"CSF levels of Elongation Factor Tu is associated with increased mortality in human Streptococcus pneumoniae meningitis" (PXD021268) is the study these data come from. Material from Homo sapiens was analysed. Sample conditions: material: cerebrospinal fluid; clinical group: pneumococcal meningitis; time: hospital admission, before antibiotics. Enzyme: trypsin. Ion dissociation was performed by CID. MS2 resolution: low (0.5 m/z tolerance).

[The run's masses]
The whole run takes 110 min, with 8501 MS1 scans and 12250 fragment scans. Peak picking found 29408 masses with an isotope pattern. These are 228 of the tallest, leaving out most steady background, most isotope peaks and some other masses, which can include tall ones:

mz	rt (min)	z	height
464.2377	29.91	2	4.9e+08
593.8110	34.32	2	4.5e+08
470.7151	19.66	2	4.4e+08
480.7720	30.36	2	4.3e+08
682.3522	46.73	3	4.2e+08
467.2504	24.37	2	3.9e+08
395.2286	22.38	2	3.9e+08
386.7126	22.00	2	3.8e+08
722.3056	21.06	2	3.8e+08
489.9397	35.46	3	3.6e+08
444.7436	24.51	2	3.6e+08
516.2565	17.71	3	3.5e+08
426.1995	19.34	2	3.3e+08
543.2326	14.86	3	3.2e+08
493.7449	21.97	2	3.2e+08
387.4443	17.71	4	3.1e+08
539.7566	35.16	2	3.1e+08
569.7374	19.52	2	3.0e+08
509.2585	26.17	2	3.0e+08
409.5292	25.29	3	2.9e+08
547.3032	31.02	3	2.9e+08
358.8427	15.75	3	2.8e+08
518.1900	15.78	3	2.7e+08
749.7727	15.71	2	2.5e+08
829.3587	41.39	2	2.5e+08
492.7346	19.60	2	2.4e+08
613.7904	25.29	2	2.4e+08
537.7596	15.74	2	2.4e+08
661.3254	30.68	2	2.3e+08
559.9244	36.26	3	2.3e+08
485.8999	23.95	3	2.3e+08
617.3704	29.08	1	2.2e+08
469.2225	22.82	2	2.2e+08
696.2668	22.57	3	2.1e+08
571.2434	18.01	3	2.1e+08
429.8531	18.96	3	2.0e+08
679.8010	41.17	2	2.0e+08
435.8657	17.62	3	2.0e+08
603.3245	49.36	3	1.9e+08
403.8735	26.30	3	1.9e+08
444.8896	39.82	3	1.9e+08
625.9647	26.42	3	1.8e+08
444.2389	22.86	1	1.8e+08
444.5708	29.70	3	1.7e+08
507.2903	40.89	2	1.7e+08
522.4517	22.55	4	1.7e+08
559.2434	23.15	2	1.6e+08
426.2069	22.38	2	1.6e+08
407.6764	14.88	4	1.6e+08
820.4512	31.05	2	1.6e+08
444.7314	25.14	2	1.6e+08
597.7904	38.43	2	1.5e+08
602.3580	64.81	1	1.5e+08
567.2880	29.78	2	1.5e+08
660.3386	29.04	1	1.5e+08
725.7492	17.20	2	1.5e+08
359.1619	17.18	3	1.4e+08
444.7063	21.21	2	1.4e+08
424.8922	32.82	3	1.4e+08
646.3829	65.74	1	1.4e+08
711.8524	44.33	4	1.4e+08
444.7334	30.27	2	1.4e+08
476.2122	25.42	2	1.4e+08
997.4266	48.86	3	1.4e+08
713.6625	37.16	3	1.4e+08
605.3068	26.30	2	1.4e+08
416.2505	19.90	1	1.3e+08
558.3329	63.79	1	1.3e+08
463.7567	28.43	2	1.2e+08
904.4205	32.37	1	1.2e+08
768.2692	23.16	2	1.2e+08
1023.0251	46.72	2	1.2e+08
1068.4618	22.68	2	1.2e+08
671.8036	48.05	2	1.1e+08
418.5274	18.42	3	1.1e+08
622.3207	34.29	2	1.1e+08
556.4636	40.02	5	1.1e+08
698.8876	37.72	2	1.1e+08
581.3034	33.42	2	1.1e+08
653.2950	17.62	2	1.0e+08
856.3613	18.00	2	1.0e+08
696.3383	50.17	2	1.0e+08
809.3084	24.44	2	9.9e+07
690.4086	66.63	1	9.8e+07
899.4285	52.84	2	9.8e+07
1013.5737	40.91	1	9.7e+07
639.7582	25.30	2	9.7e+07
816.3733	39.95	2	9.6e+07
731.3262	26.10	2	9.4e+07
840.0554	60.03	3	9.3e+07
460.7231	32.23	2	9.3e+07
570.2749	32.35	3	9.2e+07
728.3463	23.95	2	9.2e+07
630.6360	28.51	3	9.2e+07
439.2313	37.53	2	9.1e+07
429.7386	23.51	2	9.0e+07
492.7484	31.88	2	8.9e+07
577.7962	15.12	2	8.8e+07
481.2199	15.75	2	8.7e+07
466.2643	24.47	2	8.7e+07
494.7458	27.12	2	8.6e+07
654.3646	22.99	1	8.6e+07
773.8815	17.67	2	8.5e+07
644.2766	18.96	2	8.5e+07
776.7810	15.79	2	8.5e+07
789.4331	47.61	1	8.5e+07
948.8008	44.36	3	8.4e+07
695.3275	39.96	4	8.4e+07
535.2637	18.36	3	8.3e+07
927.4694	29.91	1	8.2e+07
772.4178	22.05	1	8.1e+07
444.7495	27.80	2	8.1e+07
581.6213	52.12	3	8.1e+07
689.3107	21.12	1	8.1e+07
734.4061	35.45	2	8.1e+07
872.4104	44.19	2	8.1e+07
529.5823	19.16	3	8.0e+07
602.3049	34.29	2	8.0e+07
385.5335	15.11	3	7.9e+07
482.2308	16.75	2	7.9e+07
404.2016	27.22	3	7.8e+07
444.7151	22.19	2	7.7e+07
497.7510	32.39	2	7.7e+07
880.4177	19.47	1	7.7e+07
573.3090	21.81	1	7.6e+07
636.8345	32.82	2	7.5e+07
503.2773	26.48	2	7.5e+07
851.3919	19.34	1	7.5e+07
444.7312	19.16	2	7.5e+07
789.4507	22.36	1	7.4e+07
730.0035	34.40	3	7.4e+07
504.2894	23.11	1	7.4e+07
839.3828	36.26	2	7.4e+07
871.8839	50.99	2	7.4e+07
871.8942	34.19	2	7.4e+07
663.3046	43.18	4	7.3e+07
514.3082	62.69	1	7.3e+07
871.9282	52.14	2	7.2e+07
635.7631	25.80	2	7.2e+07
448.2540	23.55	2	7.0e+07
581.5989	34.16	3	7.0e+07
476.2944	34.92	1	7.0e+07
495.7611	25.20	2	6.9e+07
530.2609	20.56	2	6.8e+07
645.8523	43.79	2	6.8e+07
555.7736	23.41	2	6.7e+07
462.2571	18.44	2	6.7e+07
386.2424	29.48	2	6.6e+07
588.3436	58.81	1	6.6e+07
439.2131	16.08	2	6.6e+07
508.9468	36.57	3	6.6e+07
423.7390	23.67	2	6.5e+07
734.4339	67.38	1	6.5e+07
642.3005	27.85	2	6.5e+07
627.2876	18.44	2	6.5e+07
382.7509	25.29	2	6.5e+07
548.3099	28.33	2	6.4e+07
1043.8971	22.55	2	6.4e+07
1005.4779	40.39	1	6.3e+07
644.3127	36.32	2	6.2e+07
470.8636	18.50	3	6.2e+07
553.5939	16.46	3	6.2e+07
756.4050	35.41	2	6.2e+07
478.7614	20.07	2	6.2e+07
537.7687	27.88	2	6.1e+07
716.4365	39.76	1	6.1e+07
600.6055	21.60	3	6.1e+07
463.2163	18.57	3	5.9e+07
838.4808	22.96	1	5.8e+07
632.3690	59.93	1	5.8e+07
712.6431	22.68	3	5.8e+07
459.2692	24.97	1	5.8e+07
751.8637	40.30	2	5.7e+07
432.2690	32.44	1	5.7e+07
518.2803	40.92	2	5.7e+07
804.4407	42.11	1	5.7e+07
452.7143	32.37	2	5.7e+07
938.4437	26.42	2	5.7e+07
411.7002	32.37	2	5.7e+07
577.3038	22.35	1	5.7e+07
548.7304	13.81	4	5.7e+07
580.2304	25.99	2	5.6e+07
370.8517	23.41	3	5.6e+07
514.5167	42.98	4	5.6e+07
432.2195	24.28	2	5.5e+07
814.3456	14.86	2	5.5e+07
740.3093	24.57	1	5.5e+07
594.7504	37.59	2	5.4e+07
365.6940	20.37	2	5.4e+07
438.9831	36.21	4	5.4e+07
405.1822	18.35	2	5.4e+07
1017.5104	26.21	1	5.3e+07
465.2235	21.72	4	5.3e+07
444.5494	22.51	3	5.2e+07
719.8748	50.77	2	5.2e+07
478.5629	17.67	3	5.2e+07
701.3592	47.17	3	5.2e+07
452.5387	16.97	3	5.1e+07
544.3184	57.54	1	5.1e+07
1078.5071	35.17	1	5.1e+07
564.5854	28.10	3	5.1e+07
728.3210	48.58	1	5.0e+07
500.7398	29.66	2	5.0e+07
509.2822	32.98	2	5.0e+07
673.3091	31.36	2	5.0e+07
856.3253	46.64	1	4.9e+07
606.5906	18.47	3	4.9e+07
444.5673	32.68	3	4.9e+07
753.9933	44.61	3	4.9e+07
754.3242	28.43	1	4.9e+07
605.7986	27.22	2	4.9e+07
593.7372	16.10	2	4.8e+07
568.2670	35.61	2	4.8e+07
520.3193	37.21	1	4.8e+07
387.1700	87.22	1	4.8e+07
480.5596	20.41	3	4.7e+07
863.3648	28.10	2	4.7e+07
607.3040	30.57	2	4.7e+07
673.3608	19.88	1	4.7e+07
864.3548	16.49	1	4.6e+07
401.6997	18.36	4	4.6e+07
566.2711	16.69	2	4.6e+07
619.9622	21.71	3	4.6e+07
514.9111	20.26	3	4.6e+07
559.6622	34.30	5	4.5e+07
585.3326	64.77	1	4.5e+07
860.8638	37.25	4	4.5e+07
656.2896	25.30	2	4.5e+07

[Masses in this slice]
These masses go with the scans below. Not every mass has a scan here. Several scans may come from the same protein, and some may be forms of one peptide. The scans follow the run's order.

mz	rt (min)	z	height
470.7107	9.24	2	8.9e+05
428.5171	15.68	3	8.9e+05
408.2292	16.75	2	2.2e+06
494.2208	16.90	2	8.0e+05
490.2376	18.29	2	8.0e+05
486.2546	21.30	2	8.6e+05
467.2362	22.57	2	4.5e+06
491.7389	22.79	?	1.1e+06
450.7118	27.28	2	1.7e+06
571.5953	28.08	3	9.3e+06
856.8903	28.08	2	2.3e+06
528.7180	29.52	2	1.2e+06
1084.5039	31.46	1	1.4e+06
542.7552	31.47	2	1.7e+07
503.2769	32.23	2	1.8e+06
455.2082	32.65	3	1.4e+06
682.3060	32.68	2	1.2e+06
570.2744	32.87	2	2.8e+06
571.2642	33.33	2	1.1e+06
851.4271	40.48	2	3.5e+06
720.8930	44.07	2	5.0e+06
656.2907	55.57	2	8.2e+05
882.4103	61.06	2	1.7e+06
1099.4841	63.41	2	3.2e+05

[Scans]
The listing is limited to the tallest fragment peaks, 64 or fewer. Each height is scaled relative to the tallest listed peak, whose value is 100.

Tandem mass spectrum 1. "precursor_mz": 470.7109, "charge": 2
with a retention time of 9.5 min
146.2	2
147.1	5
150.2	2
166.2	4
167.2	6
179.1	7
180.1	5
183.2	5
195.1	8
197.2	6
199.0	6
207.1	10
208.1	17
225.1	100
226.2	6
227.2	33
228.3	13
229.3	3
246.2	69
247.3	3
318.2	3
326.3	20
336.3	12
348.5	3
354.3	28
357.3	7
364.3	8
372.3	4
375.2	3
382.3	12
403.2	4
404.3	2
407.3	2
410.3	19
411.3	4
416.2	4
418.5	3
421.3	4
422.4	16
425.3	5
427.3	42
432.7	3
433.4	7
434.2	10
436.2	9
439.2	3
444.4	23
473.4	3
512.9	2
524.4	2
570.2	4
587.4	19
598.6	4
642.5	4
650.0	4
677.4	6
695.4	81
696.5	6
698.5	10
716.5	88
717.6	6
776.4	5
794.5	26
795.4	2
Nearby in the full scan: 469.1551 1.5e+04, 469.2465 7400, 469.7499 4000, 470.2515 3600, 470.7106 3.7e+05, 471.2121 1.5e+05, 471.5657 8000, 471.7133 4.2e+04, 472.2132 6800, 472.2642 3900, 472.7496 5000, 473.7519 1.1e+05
Peptide: SHEDPEVK (confidence 98%)
Source protein: Immunoglobulin gamma-1 heavy chain (P0DOX5) (or a close relative)
What each peak is: a2 = 197.2, b2-H2O = 207.1, b2 = 225.1, y2 = 246.2, a3 = 326.3, b3-H2O = 336.3, b3 = 354.3, y3-H2O = 357.3, y7^2 = 427.3, y5 = 587.4, b6-H2O = 677.4, b6 = 695.4, b6+i = 696.5, y6-H2O = 698.5, y6 = 716.5, y6+i = 717.6, b7-H2O = 776.4, b7 = 794.5, b7+i = 795.4

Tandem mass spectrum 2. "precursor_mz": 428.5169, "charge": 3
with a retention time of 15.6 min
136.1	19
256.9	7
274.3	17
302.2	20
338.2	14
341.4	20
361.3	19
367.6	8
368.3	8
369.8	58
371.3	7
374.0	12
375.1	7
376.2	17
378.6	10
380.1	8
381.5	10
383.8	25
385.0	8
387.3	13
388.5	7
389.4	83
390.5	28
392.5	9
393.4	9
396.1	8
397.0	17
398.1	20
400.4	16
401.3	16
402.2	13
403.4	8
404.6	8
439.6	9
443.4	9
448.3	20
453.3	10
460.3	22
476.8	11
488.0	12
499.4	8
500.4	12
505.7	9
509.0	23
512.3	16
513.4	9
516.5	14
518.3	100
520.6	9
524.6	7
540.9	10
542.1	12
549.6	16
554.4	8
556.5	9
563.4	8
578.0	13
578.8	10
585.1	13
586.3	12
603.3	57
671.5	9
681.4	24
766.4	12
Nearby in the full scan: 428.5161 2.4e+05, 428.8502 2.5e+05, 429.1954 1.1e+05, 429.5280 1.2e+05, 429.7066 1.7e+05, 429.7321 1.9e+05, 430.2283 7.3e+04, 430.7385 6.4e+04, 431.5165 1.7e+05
Peptide: KADQC[Carbamidomethyl]YEDVR (confidence 99%)
Source protein: Coronin-1A (CORO1A, P31146)
What each peak is: immonium Y = 136.1, y2 = 274.3, b5^2 = 302.2, y5^2 = 341.4, y3-H2O = 371.3, b6^2 = 383.8, y3 = 389.4, y3+i = 390.5, b7^2 = 448.3, b8^2 = 505.7, y4 = 518.3, b5 = 603.3, y5 = 681.4, b6 = 766.4

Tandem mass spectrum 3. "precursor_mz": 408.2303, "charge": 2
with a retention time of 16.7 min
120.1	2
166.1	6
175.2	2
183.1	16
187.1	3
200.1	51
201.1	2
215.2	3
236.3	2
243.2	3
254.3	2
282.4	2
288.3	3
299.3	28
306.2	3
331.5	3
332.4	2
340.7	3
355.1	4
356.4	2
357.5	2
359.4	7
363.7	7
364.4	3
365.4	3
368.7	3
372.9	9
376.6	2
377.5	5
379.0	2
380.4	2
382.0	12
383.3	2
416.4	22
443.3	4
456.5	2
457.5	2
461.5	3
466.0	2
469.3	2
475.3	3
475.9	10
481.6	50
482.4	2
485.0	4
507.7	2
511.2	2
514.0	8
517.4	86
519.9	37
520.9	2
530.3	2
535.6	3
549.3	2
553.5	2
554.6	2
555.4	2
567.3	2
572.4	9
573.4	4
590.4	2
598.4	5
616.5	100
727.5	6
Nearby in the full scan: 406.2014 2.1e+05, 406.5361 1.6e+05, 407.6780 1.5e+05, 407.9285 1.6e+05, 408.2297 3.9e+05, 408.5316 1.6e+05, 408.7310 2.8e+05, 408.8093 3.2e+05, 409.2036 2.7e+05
Peptide: AQVTGALR (confidence 99%)
Source protein: Matrix metalloproteinase-9 (MMP9, P14780)
What each peak is: y1 = 175.2, b2-NH3 = 183.1, b2 = 200.1, b3-NH3 = 282.4, y2 = 288.3, b3 = 299.3, y3 = 359.4, y7^2 = 372.9, y4 = 416.4, y5 = 517.4, y6-H2O = 598.4, y6 = 616.5, y7-NH3 = 727.5

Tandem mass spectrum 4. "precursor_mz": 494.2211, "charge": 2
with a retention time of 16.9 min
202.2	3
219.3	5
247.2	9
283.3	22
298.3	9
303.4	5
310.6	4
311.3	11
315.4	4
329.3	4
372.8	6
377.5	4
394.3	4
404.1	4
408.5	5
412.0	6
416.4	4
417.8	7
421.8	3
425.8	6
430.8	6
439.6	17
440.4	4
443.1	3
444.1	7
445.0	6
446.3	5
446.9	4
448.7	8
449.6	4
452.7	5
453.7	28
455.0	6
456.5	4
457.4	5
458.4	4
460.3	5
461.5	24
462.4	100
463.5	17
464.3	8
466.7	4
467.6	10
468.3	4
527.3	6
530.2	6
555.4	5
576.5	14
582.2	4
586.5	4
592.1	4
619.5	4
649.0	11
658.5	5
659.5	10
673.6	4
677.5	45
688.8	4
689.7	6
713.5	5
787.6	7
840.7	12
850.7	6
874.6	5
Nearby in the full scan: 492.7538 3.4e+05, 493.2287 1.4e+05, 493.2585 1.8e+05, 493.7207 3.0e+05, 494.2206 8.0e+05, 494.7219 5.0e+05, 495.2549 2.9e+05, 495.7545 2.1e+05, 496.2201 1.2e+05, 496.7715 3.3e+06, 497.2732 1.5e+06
Peptide: M[Oxidation]YTDWKK (confidence 99%)
Source protein: Alpha-1-acid glycoprotein 2 (ORM2, P19652)
What each peak is: a2 = 283.3, b2 = 311.3, b3-H2O = 394.3, y3 = 461.5, b4 = 527.3, y4 = 576.5, y5-H2O = 659.5, y5 = 677.5, b5 = 713.5, y6 = 840.7

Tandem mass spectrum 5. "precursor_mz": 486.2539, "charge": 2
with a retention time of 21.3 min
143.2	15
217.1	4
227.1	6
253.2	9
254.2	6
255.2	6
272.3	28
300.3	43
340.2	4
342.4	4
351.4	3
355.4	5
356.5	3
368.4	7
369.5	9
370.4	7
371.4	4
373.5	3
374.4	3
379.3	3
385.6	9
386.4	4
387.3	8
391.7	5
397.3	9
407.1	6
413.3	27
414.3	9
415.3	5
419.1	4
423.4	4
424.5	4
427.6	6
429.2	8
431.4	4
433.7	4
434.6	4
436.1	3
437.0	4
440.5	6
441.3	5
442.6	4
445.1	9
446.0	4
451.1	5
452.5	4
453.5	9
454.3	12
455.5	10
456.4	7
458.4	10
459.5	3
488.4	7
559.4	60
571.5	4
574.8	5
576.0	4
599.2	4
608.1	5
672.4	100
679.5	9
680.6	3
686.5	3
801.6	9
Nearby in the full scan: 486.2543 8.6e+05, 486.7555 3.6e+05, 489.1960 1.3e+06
Peptide: unknown

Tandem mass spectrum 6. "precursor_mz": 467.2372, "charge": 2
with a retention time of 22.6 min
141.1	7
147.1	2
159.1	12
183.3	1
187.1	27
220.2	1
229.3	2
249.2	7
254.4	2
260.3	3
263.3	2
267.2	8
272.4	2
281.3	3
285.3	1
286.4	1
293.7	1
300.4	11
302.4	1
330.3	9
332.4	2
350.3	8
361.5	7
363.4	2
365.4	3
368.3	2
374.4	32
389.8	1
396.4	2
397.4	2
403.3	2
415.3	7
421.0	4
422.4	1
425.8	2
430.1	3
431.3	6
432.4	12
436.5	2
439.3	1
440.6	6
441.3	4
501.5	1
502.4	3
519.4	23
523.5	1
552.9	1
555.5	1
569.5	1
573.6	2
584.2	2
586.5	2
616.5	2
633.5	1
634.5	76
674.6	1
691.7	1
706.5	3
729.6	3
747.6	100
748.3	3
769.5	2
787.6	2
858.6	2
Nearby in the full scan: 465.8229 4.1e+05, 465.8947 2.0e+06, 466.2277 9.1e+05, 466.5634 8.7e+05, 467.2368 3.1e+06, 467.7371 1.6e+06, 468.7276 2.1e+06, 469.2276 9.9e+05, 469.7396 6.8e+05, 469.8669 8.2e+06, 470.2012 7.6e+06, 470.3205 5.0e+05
Peptide: GELDSATLK (confidence 99%)
Source protein: Matrix metalloproteinase-9 (MMP9, P14780)
What each peak is: a2 = 159.1, b2 = 187.1, y2 = 260.3, b3 = 300.4, y3 = 361.5, y7-H2O^2 = 365.4, y7^2 = 374.4, b4-H2O = 397.4, y4 = 432.4, y5 = 519.4, y6 = 634.5, y7-H2O = 729.6, y7 = 747.6

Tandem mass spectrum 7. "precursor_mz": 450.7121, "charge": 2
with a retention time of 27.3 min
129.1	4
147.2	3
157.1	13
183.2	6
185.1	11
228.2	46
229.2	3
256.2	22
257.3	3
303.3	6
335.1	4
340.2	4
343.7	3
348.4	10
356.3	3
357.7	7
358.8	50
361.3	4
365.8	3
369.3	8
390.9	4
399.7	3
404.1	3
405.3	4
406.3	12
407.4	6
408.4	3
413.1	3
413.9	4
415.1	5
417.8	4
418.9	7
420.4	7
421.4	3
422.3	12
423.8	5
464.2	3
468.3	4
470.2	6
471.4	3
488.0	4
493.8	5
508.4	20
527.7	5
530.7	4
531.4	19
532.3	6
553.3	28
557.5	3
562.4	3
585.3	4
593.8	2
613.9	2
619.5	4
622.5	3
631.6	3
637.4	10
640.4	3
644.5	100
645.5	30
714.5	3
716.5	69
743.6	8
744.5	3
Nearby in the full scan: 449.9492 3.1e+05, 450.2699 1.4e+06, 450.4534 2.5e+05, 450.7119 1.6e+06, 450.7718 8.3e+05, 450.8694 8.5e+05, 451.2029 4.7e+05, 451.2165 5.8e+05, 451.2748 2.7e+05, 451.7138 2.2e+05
Peptide: LAYFC[Carbamidomethyl]AR (confidence 60%)
Source protein: Mediator of RNA polymerase II transcription subunit 12-like protein (MED12L, Q86YW9), if the peptide is right
What each peak is: a2 or y1-H2O = 157.1, b2 = 185.1, y2-H2O = 228.2, b3 = 348.4, y5^2 = 358.8, y3 = 406.3, y4 = 553.3, b5-H2O = 637.4, y5 = 716.5

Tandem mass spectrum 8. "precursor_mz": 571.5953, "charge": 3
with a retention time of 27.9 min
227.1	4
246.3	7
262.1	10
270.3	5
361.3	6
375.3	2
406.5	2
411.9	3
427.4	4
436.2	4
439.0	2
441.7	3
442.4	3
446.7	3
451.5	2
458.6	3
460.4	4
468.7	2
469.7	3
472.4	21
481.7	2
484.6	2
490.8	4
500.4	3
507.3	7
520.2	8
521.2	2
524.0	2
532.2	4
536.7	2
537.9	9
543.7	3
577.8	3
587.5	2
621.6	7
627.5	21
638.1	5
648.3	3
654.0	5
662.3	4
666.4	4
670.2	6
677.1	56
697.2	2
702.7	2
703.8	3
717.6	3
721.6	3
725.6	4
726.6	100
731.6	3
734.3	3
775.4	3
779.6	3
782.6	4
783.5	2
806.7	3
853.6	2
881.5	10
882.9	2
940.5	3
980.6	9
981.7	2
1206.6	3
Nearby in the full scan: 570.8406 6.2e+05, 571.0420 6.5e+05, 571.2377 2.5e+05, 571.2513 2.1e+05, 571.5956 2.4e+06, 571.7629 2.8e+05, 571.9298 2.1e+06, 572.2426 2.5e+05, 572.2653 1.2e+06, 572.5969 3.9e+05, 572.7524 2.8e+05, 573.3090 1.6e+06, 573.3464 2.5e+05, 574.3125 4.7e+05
Compared with scan 1, this peptide measures about 772.36 Da heavier. Shared peaks include that scan's y2, y5 and y7^2.
Peptide: TC[Carbamidomethyl]VVVDVSHEDPEVK (confidence 99%)
Source protein: Immunoglobulin gamma-1 heavy chain (P0DOX5) (or a close relative)
What each peak is: y2 = 246.3, b2 = 262.1, b3 = 361.3, y3 = 375.3, y7^2 = 427.4, b4-H2O = 442.4, b4 = 460.4, y4 = 472.4, y5 = 587.5, b11^2 = 621.6, y11^2 = 627.5, y12^2 = 677.1, y13^2 = 726.6, y14^2 = 806.7, y7 = 853.6, y8 = 940.5

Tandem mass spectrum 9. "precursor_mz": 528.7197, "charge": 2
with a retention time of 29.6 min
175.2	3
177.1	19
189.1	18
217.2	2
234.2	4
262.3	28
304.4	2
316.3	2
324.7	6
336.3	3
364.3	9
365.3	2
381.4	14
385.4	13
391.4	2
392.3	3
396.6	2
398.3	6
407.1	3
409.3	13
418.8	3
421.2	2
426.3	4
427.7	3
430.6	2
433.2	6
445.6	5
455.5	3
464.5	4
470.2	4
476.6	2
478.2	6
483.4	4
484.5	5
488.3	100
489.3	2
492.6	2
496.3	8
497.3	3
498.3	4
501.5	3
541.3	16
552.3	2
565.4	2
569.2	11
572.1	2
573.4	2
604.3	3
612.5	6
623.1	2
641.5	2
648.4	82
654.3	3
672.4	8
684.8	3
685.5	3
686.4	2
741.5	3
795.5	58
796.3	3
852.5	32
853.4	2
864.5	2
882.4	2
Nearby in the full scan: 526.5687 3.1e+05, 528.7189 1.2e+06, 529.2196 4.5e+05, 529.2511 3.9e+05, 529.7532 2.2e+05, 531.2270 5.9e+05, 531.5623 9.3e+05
Peptide: [Carbamidomethyl]-FGFC[Carbamidomethyl]PSER (confidence 85%)
Source protein: Matrix metalloproteinase-9 (MMP9, P14780)
What each peak is: y1 = 175.2, a1 = 177.1, a2 = 234.2, b2 = 262.3, a3 = 381.4, b3 = 409.3, y4 = 488.3, y4+i = 489.3, a4 = 541.3, b4 = 569.2, y5 = 648.4, y6 = 795.5, y6+i = 796.3, y7 = 852.5, y7+i = 853.4, b7-H2O = 864.5, b7 = 882.4

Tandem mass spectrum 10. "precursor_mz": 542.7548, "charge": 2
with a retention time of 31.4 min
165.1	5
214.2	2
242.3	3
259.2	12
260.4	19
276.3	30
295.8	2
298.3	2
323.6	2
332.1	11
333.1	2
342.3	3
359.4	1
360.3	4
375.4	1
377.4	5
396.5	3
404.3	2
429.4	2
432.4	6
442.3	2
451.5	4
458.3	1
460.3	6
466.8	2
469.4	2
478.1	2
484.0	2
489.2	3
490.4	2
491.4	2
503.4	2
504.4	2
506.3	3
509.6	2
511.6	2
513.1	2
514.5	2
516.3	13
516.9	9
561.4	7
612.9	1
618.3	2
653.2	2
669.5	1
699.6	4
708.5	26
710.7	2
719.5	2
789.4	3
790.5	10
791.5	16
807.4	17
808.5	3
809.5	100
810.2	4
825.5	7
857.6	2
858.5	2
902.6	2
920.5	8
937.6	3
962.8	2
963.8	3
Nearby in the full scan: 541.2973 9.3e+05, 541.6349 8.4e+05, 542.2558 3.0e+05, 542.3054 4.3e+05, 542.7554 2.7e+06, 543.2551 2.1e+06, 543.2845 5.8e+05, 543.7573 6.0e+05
Peptide: FQTFEGDLK (confidence 99%)
Source protein: Matrix metalloproteinase-9 (MMP9, P14780)
What each peak is: y2-H2O = 242.3, b2-NH3 = 259.2, y2 = 260.4, b2 = 276.3, b3-NH3 = 360.3, y3 = 375.4, b3 = 377.4, y4 = 432.4, y8^2 = 469.4, b4-H2O = 506.3, y5 = 561.4, y6 = 708.5, y7-H2O = 791.5, b7-H2O = 807.4, y7 = 809.5, b7 = 825.5, b8-H2O or y8-NH3 = 920.5, y8 = 937.6

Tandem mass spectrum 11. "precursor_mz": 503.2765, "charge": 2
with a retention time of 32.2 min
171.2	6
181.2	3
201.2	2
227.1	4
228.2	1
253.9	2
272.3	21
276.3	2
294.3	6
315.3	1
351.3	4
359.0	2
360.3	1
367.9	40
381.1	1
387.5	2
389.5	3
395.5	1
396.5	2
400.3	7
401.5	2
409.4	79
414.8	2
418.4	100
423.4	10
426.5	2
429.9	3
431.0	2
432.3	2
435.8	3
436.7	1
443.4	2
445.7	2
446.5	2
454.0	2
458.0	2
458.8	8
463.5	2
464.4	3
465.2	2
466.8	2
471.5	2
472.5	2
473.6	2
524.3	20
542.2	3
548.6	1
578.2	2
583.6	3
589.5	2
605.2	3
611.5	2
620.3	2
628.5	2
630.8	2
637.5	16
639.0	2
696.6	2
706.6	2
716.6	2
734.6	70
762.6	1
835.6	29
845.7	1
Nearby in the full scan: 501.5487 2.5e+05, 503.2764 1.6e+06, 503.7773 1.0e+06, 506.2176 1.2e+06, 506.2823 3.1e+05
Peptide: AVTPLTFTR (confidence 99%)
Source protein: Matrix metalloproteinase-9 (MMP9, P14780)
What each peak is: b2 = 171.2, b3 = 272.3, b4-H2O = 351.3, y6^2 = 367.9, y7-H2O^2 = 409.4, y7^2 = 418.4, y3 = 423.4, b5-H2O = 464.4, y4 = 524.3, b6 = 583.6, y5 = 637.5, y6 = 734.6, y7 = 835.6

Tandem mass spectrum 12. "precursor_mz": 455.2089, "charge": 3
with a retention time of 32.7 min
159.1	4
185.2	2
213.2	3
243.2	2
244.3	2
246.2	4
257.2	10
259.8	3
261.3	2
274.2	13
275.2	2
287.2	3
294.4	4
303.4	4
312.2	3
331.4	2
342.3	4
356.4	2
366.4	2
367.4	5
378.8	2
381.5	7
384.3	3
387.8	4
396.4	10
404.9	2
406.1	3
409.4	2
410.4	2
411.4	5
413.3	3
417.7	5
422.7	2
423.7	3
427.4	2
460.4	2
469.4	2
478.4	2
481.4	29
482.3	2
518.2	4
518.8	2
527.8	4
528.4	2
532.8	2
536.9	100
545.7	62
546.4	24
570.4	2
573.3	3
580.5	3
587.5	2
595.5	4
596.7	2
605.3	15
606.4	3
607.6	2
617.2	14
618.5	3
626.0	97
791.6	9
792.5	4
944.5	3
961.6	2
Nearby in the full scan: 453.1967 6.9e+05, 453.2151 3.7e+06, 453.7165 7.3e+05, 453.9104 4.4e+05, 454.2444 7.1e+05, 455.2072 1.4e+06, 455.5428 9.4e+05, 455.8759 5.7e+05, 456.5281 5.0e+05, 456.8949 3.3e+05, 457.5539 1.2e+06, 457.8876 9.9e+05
Peptide: LC[Carbamidomethyl]EGLWSHSFK (confidence 99%)
Source protein: Folate receptor gamma (FOLR3, P41439)
What each peak is: immonium W = 159.1, a2 = 246.2, b2-NH3 = 257.2, b2 = 274.2, y5^2 = 303.4, y6^2 = 396.4, b4 = 460.4, y8^2 = 481.4, y4 = 518.2, y9-H2O^2 = 536.9, y9^2 = 545.7, b5 = 573.3, y5 = 605.3, y5+i = 606.4, y10-H2O^2 = 617.2, y10^2 = 626.0, y6 = 791.6, y6+i = 792.5, y8 = 961.6

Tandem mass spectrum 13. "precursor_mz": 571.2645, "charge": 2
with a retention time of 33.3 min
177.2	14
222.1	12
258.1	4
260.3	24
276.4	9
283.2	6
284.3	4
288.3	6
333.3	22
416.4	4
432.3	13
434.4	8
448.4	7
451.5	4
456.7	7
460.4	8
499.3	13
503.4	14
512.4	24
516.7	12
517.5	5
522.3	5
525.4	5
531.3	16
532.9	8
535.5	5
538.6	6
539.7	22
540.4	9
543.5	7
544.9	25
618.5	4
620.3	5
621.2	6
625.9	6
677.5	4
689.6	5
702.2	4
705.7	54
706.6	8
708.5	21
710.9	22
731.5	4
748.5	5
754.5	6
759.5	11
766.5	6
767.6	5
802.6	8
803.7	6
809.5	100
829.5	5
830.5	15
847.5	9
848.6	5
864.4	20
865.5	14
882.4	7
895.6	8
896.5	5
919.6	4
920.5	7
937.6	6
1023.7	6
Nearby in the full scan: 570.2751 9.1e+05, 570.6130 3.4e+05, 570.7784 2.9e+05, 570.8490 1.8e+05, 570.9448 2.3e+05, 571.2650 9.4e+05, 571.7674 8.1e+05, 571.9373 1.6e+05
Against scan 10, the neutral mass is about 57.02 Da heavier. Recurring here: that scan's y2, y4, y6, y7 and y8. Moved by the same mass: scan 10's b2 to 333.3, b3 to 434.4, b7 to 882.4.
Peptide: [Carbamidomethyl]-FQTFEGDLK (confidence 85%)
Source protein: Matrix metalloproteinase-9 (MMP9, P14780)
What each peak is: a1 = 177.2, y2 = 260.3, b2 = 333.3, b3-H2O = 416.4, y4 = 432.3, b3 = 434.4, y6 = 708.5, y7 = 809.5, b7-H2O = 864.4, b7 = 882.4, y8-H2O = 919.6, y8-NH3 = 920.5, y8 = 937.6

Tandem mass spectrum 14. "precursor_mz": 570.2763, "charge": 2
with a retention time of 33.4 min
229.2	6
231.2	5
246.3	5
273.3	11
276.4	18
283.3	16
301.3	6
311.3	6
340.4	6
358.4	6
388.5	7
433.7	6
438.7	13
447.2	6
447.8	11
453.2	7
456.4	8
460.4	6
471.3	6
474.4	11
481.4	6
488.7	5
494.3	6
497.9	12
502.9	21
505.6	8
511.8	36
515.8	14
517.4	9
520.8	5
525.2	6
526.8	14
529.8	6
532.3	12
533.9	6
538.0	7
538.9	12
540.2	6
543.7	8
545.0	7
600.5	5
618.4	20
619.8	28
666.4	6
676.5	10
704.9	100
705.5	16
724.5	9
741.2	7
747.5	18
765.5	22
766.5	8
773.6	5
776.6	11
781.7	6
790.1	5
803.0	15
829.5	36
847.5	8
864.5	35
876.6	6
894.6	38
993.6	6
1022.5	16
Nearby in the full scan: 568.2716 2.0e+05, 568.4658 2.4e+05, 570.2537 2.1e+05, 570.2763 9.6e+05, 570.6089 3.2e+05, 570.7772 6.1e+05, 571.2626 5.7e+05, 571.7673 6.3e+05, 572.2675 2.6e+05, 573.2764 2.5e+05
Peptide: KFPSGTFEQV (confidence 99%)
Source protein: Vitamin D-binding protein (GC, P02774)
What each peak is: y2-NH3 = 229.2, y2 = 246.3, b2 = 276.4, y3-NH3 = 358.4, b8^2 = 447.8, b4 = 460.4, b9^2 = 511.8, b5 = 517.4, b6-H2O = 600.5, b6 = 618.4, b7-H2O = 747.5, b7 = 765.5, b7+i = 766.5, y8-NH3 = 847.5, y8 = 864.5, b8-H2O = 876.6, b8 = 894.6, y9-H2O = 993.6, b9 = 1022.5

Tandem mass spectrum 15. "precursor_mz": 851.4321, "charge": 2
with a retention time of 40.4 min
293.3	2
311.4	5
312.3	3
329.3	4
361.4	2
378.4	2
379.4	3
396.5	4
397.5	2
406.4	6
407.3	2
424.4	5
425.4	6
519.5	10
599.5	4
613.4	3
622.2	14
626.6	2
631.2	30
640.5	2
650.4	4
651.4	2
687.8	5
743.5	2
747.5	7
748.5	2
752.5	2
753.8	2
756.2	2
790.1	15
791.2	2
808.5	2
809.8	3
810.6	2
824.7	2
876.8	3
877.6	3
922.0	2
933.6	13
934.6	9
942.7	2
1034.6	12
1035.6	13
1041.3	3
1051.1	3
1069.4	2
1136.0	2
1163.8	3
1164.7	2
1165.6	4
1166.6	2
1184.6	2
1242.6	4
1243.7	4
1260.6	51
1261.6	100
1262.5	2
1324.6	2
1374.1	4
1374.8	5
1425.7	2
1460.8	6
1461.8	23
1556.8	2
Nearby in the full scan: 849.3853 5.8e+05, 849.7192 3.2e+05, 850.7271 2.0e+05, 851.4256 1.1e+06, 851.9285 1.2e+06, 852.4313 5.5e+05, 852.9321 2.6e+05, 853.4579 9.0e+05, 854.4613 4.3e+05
Relative to scan 6, the neutral mass is about 768.39 Da heavier. Recurring here: that scan's y3, y5 and y7.
Peptide: QLSLPETGELDSATLK (confidence 90%)
Source protein: Matrix metalloproteinase-9 (MMP9, P14780)
What each peak is: b3-H2O = 311.4, b3 = 329.3, y3 = 361.4, b4-H2O = 424.4, b4-NH3 = 425.4, y5 = 519.5, y12-H2O^2 = 622.2, y12^2 = 631.2, a6 = 640.5, b6-H2O = 650.4, y7 = 747.5, y7+i = 748.5, b7-NH3 = 752.5, b8-H2O = 808.5, y8 = 876.8, y9 = 933.6, y9+i = 934.6, y10 = 1034.6, y11 = 1163.8, y11+i = 1164.7, b11-H2O = 1165.6, y12 = 1260.6, y14 = 1460.8

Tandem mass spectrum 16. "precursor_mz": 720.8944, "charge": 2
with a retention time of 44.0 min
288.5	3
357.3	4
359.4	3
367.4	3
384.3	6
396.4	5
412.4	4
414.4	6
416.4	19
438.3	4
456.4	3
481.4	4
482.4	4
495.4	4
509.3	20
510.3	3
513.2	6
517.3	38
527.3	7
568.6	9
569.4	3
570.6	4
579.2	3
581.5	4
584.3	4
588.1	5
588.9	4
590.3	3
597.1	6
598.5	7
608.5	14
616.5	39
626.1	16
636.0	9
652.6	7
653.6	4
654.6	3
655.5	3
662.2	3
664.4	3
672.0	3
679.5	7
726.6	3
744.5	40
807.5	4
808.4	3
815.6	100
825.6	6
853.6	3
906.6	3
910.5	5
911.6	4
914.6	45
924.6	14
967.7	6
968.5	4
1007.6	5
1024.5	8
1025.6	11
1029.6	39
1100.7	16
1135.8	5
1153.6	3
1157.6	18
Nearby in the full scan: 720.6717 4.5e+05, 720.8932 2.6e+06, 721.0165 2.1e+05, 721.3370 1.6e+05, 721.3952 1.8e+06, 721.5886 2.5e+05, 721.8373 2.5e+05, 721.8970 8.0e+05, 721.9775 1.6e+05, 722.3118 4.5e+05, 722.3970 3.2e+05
Relative to scan 3, this peptide measures about 625.33 Da heavier. Recurring here: scan 3's y3, y4, y5 and y6. Shifted by that mass: that scan's b2 to 825.6 (b9 here), b3 to 924.6 (b10 here).
Peptide: LGLGADVAQVTGALR (confidence 99%)
Source protein: Matrix metalloproteinase-9 (MMP9, P14780)
What each peak is: y3 = 359.4, a5 = 384.3, b5 = 412.4, y4 = 416.4, b6-H2O = 509.3, b6-H2O+i = 510.3, y5 = 517.3, b6 = 527.3, b7-H2O = 608.5, y6 = 616.5, b7 = 626.1, y13^2 = 636.0, b8-H2O = 679.5, y7-H2O = 726.6, y7 = 744.5, b9-H2O = 807.5, y8 = 815.6, b9 = 825.6, b10-H2O = 906.6, y9 = 914.6, b10 = 924.6, b11-H2O = 1007.6, b11 = 1025.6, y10 = 1029.6, y11 = 1100.7, b13-H2O = 1135.8, b13 = 1153.6, y12 = 1157.6

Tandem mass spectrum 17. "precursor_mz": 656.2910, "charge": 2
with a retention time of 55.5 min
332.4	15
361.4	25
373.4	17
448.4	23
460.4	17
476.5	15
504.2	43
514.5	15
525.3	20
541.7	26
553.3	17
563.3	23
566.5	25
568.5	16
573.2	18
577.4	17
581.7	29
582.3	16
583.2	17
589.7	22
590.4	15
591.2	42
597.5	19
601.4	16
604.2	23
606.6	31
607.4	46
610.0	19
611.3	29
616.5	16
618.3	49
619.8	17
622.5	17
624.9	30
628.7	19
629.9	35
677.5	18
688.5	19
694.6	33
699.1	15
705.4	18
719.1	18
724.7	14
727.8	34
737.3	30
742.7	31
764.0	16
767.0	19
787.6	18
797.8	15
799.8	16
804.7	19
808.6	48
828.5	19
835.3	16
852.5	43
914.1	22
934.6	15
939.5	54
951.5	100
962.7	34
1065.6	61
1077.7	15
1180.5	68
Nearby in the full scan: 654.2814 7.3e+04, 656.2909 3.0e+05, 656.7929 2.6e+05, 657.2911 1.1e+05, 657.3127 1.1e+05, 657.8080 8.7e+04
Peptide: AMGIMNSFVNDI (confidence 99%)
Source protein: Histone H2B type 1-D (H2BC5, P58876) (or a close relative)
What each peak is: y3 = 361.4, b4 = 373.4, y4 = 460.4, b5 = 504.2, y5-NH3 or a6 = 590.4, b6-NH3 = 601.4, y5 = 607.4, b6 = 618.3, y6 = 694.6, b7 = 705.4, y7 = 808.6, b8 = 852.5, b9-NH3 = 934.6, y8 = 939.5, b9 = 951.5, b10 = 1065.6, b11 = 1180.5

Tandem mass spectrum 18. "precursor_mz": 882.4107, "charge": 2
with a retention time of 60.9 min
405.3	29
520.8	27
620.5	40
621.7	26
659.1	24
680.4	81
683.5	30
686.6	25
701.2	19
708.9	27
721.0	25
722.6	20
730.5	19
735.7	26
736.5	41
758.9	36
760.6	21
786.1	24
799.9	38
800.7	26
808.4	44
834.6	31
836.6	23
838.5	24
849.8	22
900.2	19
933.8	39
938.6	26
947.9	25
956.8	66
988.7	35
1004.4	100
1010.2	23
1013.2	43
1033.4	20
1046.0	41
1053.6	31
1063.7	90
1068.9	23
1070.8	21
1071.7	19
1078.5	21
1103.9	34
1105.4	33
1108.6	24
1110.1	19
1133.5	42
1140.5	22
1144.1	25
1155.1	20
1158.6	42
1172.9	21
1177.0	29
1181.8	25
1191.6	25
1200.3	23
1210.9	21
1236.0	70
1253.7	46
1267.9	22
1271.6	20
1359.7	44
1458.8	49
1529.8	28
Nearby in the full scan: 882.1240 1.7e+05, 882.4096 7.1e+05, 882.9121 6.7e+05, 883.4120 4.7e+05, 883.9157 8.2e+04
Peptide: FESELSDPVELLVAES (confidence 99%)
Source protein: Alpha-1B-glycoprotein (A1BG, P04217)
What each peak is: y4 = 405.3, y7 = 760.6, b7 = 808.4, y9-H2O = 938.6, y9 = 956.8, b9 = 1004.4, b10 = 1133.5, y11 = 1158.6, y12 = 1271.6, b12 = 1359.7, b13 = 1458.8, b14 = 1529.8

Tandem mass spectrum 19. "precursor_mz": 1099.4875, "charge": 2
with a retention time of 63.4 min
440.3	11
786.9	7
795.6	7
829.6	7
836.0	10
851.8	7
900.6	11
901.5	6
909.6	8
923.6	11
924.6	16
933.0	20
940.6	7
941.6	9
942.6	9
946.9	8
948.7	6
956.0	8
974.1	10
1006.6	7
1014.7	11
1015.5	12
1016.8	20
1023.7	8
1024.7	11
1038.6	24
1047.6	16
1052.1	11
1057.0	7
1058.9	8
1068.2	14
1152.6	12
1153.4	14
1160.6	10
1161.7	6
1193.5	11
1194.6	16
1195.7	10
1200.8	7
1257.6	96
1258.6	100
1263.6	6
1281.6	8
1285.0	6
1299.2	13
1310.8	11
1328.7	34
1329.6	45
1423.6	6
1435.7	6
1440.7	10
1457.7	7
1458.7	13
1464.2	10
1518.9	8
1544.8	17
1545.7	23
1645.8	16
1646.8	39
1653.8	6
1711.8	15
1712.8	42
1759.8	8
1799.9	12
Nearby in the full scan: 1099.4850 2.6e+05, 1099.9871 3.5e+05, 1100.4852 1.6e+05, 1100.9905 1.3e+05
Peptide: YFEITSEAPFLHYLSM[Oxidation]FS (confidence 99%)
Source protein: Coronin-1A (CORO1A, P31146)
What each peak is: b3 = 440.3, b8-H2O = 923.6, b8 = 941.6, b9 = 1038.6, y9 = 1160.6, y9+i = 1161.7, y10 = 1257.6, b11-NH3 = 1281.6, y11 = 1328.7, b12 = 1435.7, y12 = 1457.7, y13 = 1544.8, y14 = 1645.8, b14 = 1711.8

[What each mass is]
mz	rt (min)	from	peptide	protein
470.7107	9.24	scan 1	SHEDPEVK	Immunoglobulin gamma-1 heavy chain (P0DOX5) (or a close relative)
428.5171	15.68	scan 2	KADQC[Carbamidomethyl]YEDVR	CORO1A
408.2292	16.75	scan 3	AQVTGALR	MMP9
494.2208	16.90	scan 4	M[Oxidation]YTDWKK	ORM2
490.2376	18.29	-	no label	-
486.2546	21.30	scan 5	no label	-
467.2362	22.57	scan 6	GELDSATLK	MMP9
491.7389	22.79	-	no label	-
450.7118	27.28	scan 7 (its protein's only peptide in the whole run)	LAYFC[Carbamidomethyl]AR (uncertain)	MED12L, if the peptide is right (rests on one peptide)
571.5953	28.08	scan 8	TC[Carbamidomethyl]VVVDVSHEDPEVK	Immunoglobulin gamma-1 heavy chain (P0DOX5) (or a close relative)
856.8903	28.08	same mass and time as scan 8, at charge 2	TC[Carbamidomethyl]VVVDVSHEDPEVK	Immunoglobulin gamma-1 heavy chain (P0DOX5) (or a close relative)
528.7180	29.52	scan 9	[Carbamidomethyl]-FGFC[Carbamidomethyl]PSER	MMP9
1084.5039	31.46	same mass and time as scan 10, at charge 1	FQTFEGDLK	MMP9
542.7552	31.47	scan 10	FQTFEGDLK	MMP9
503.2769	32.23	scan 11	AVTPLTFTR	MMP9
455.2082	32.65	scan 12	LC[Carbamidomethyl]EGLWSHSFK	FOLR3
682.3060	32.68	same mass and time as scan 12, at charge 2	LC[Carbamidomethyl]EGLWSHSFK	FOLR3
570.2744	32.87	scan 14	KFPSGTFEQV	GC
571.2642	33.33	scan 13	[Carbamidomethyl]-FQTFEGDLK	MMP9
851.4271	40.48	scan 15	QLSLPETGELDSATLK	MMP9
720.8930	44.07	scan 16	LGLGADVAQVTGALR	MMP9
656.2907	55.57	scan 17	AMGIMNSFVNDI	H2BC5 (or a close relative)
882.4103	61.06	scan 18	FESELSDPVELLVAES	A1BG
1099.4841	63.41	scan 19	YFEITSEAPFLHYLSM[Oxidation]FS	CORO1A

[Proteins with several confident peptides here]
- Scans 1 and 8: 2 peptides of Immunoglobulin gamma-1 heavy chain (P0DOX5). These scans cover residues 262-276 of its 449 residues. Each could also come from a close relative.
- Scans 2 and 19: 2 peptides of Coronin-1A (CORO1A, P31146). These scans cover residues 20-29 and 294-311 of its 461 residues.
- Scans 3, 6, 9, 10, 11, 13, 15 and 16: 7 peptides of Matrix metalloproteinase-9 (MMP9, P14780). These scans cover residues 77-92, 107-115, 150-158, 268-275 and 604-618 of its 707 residues.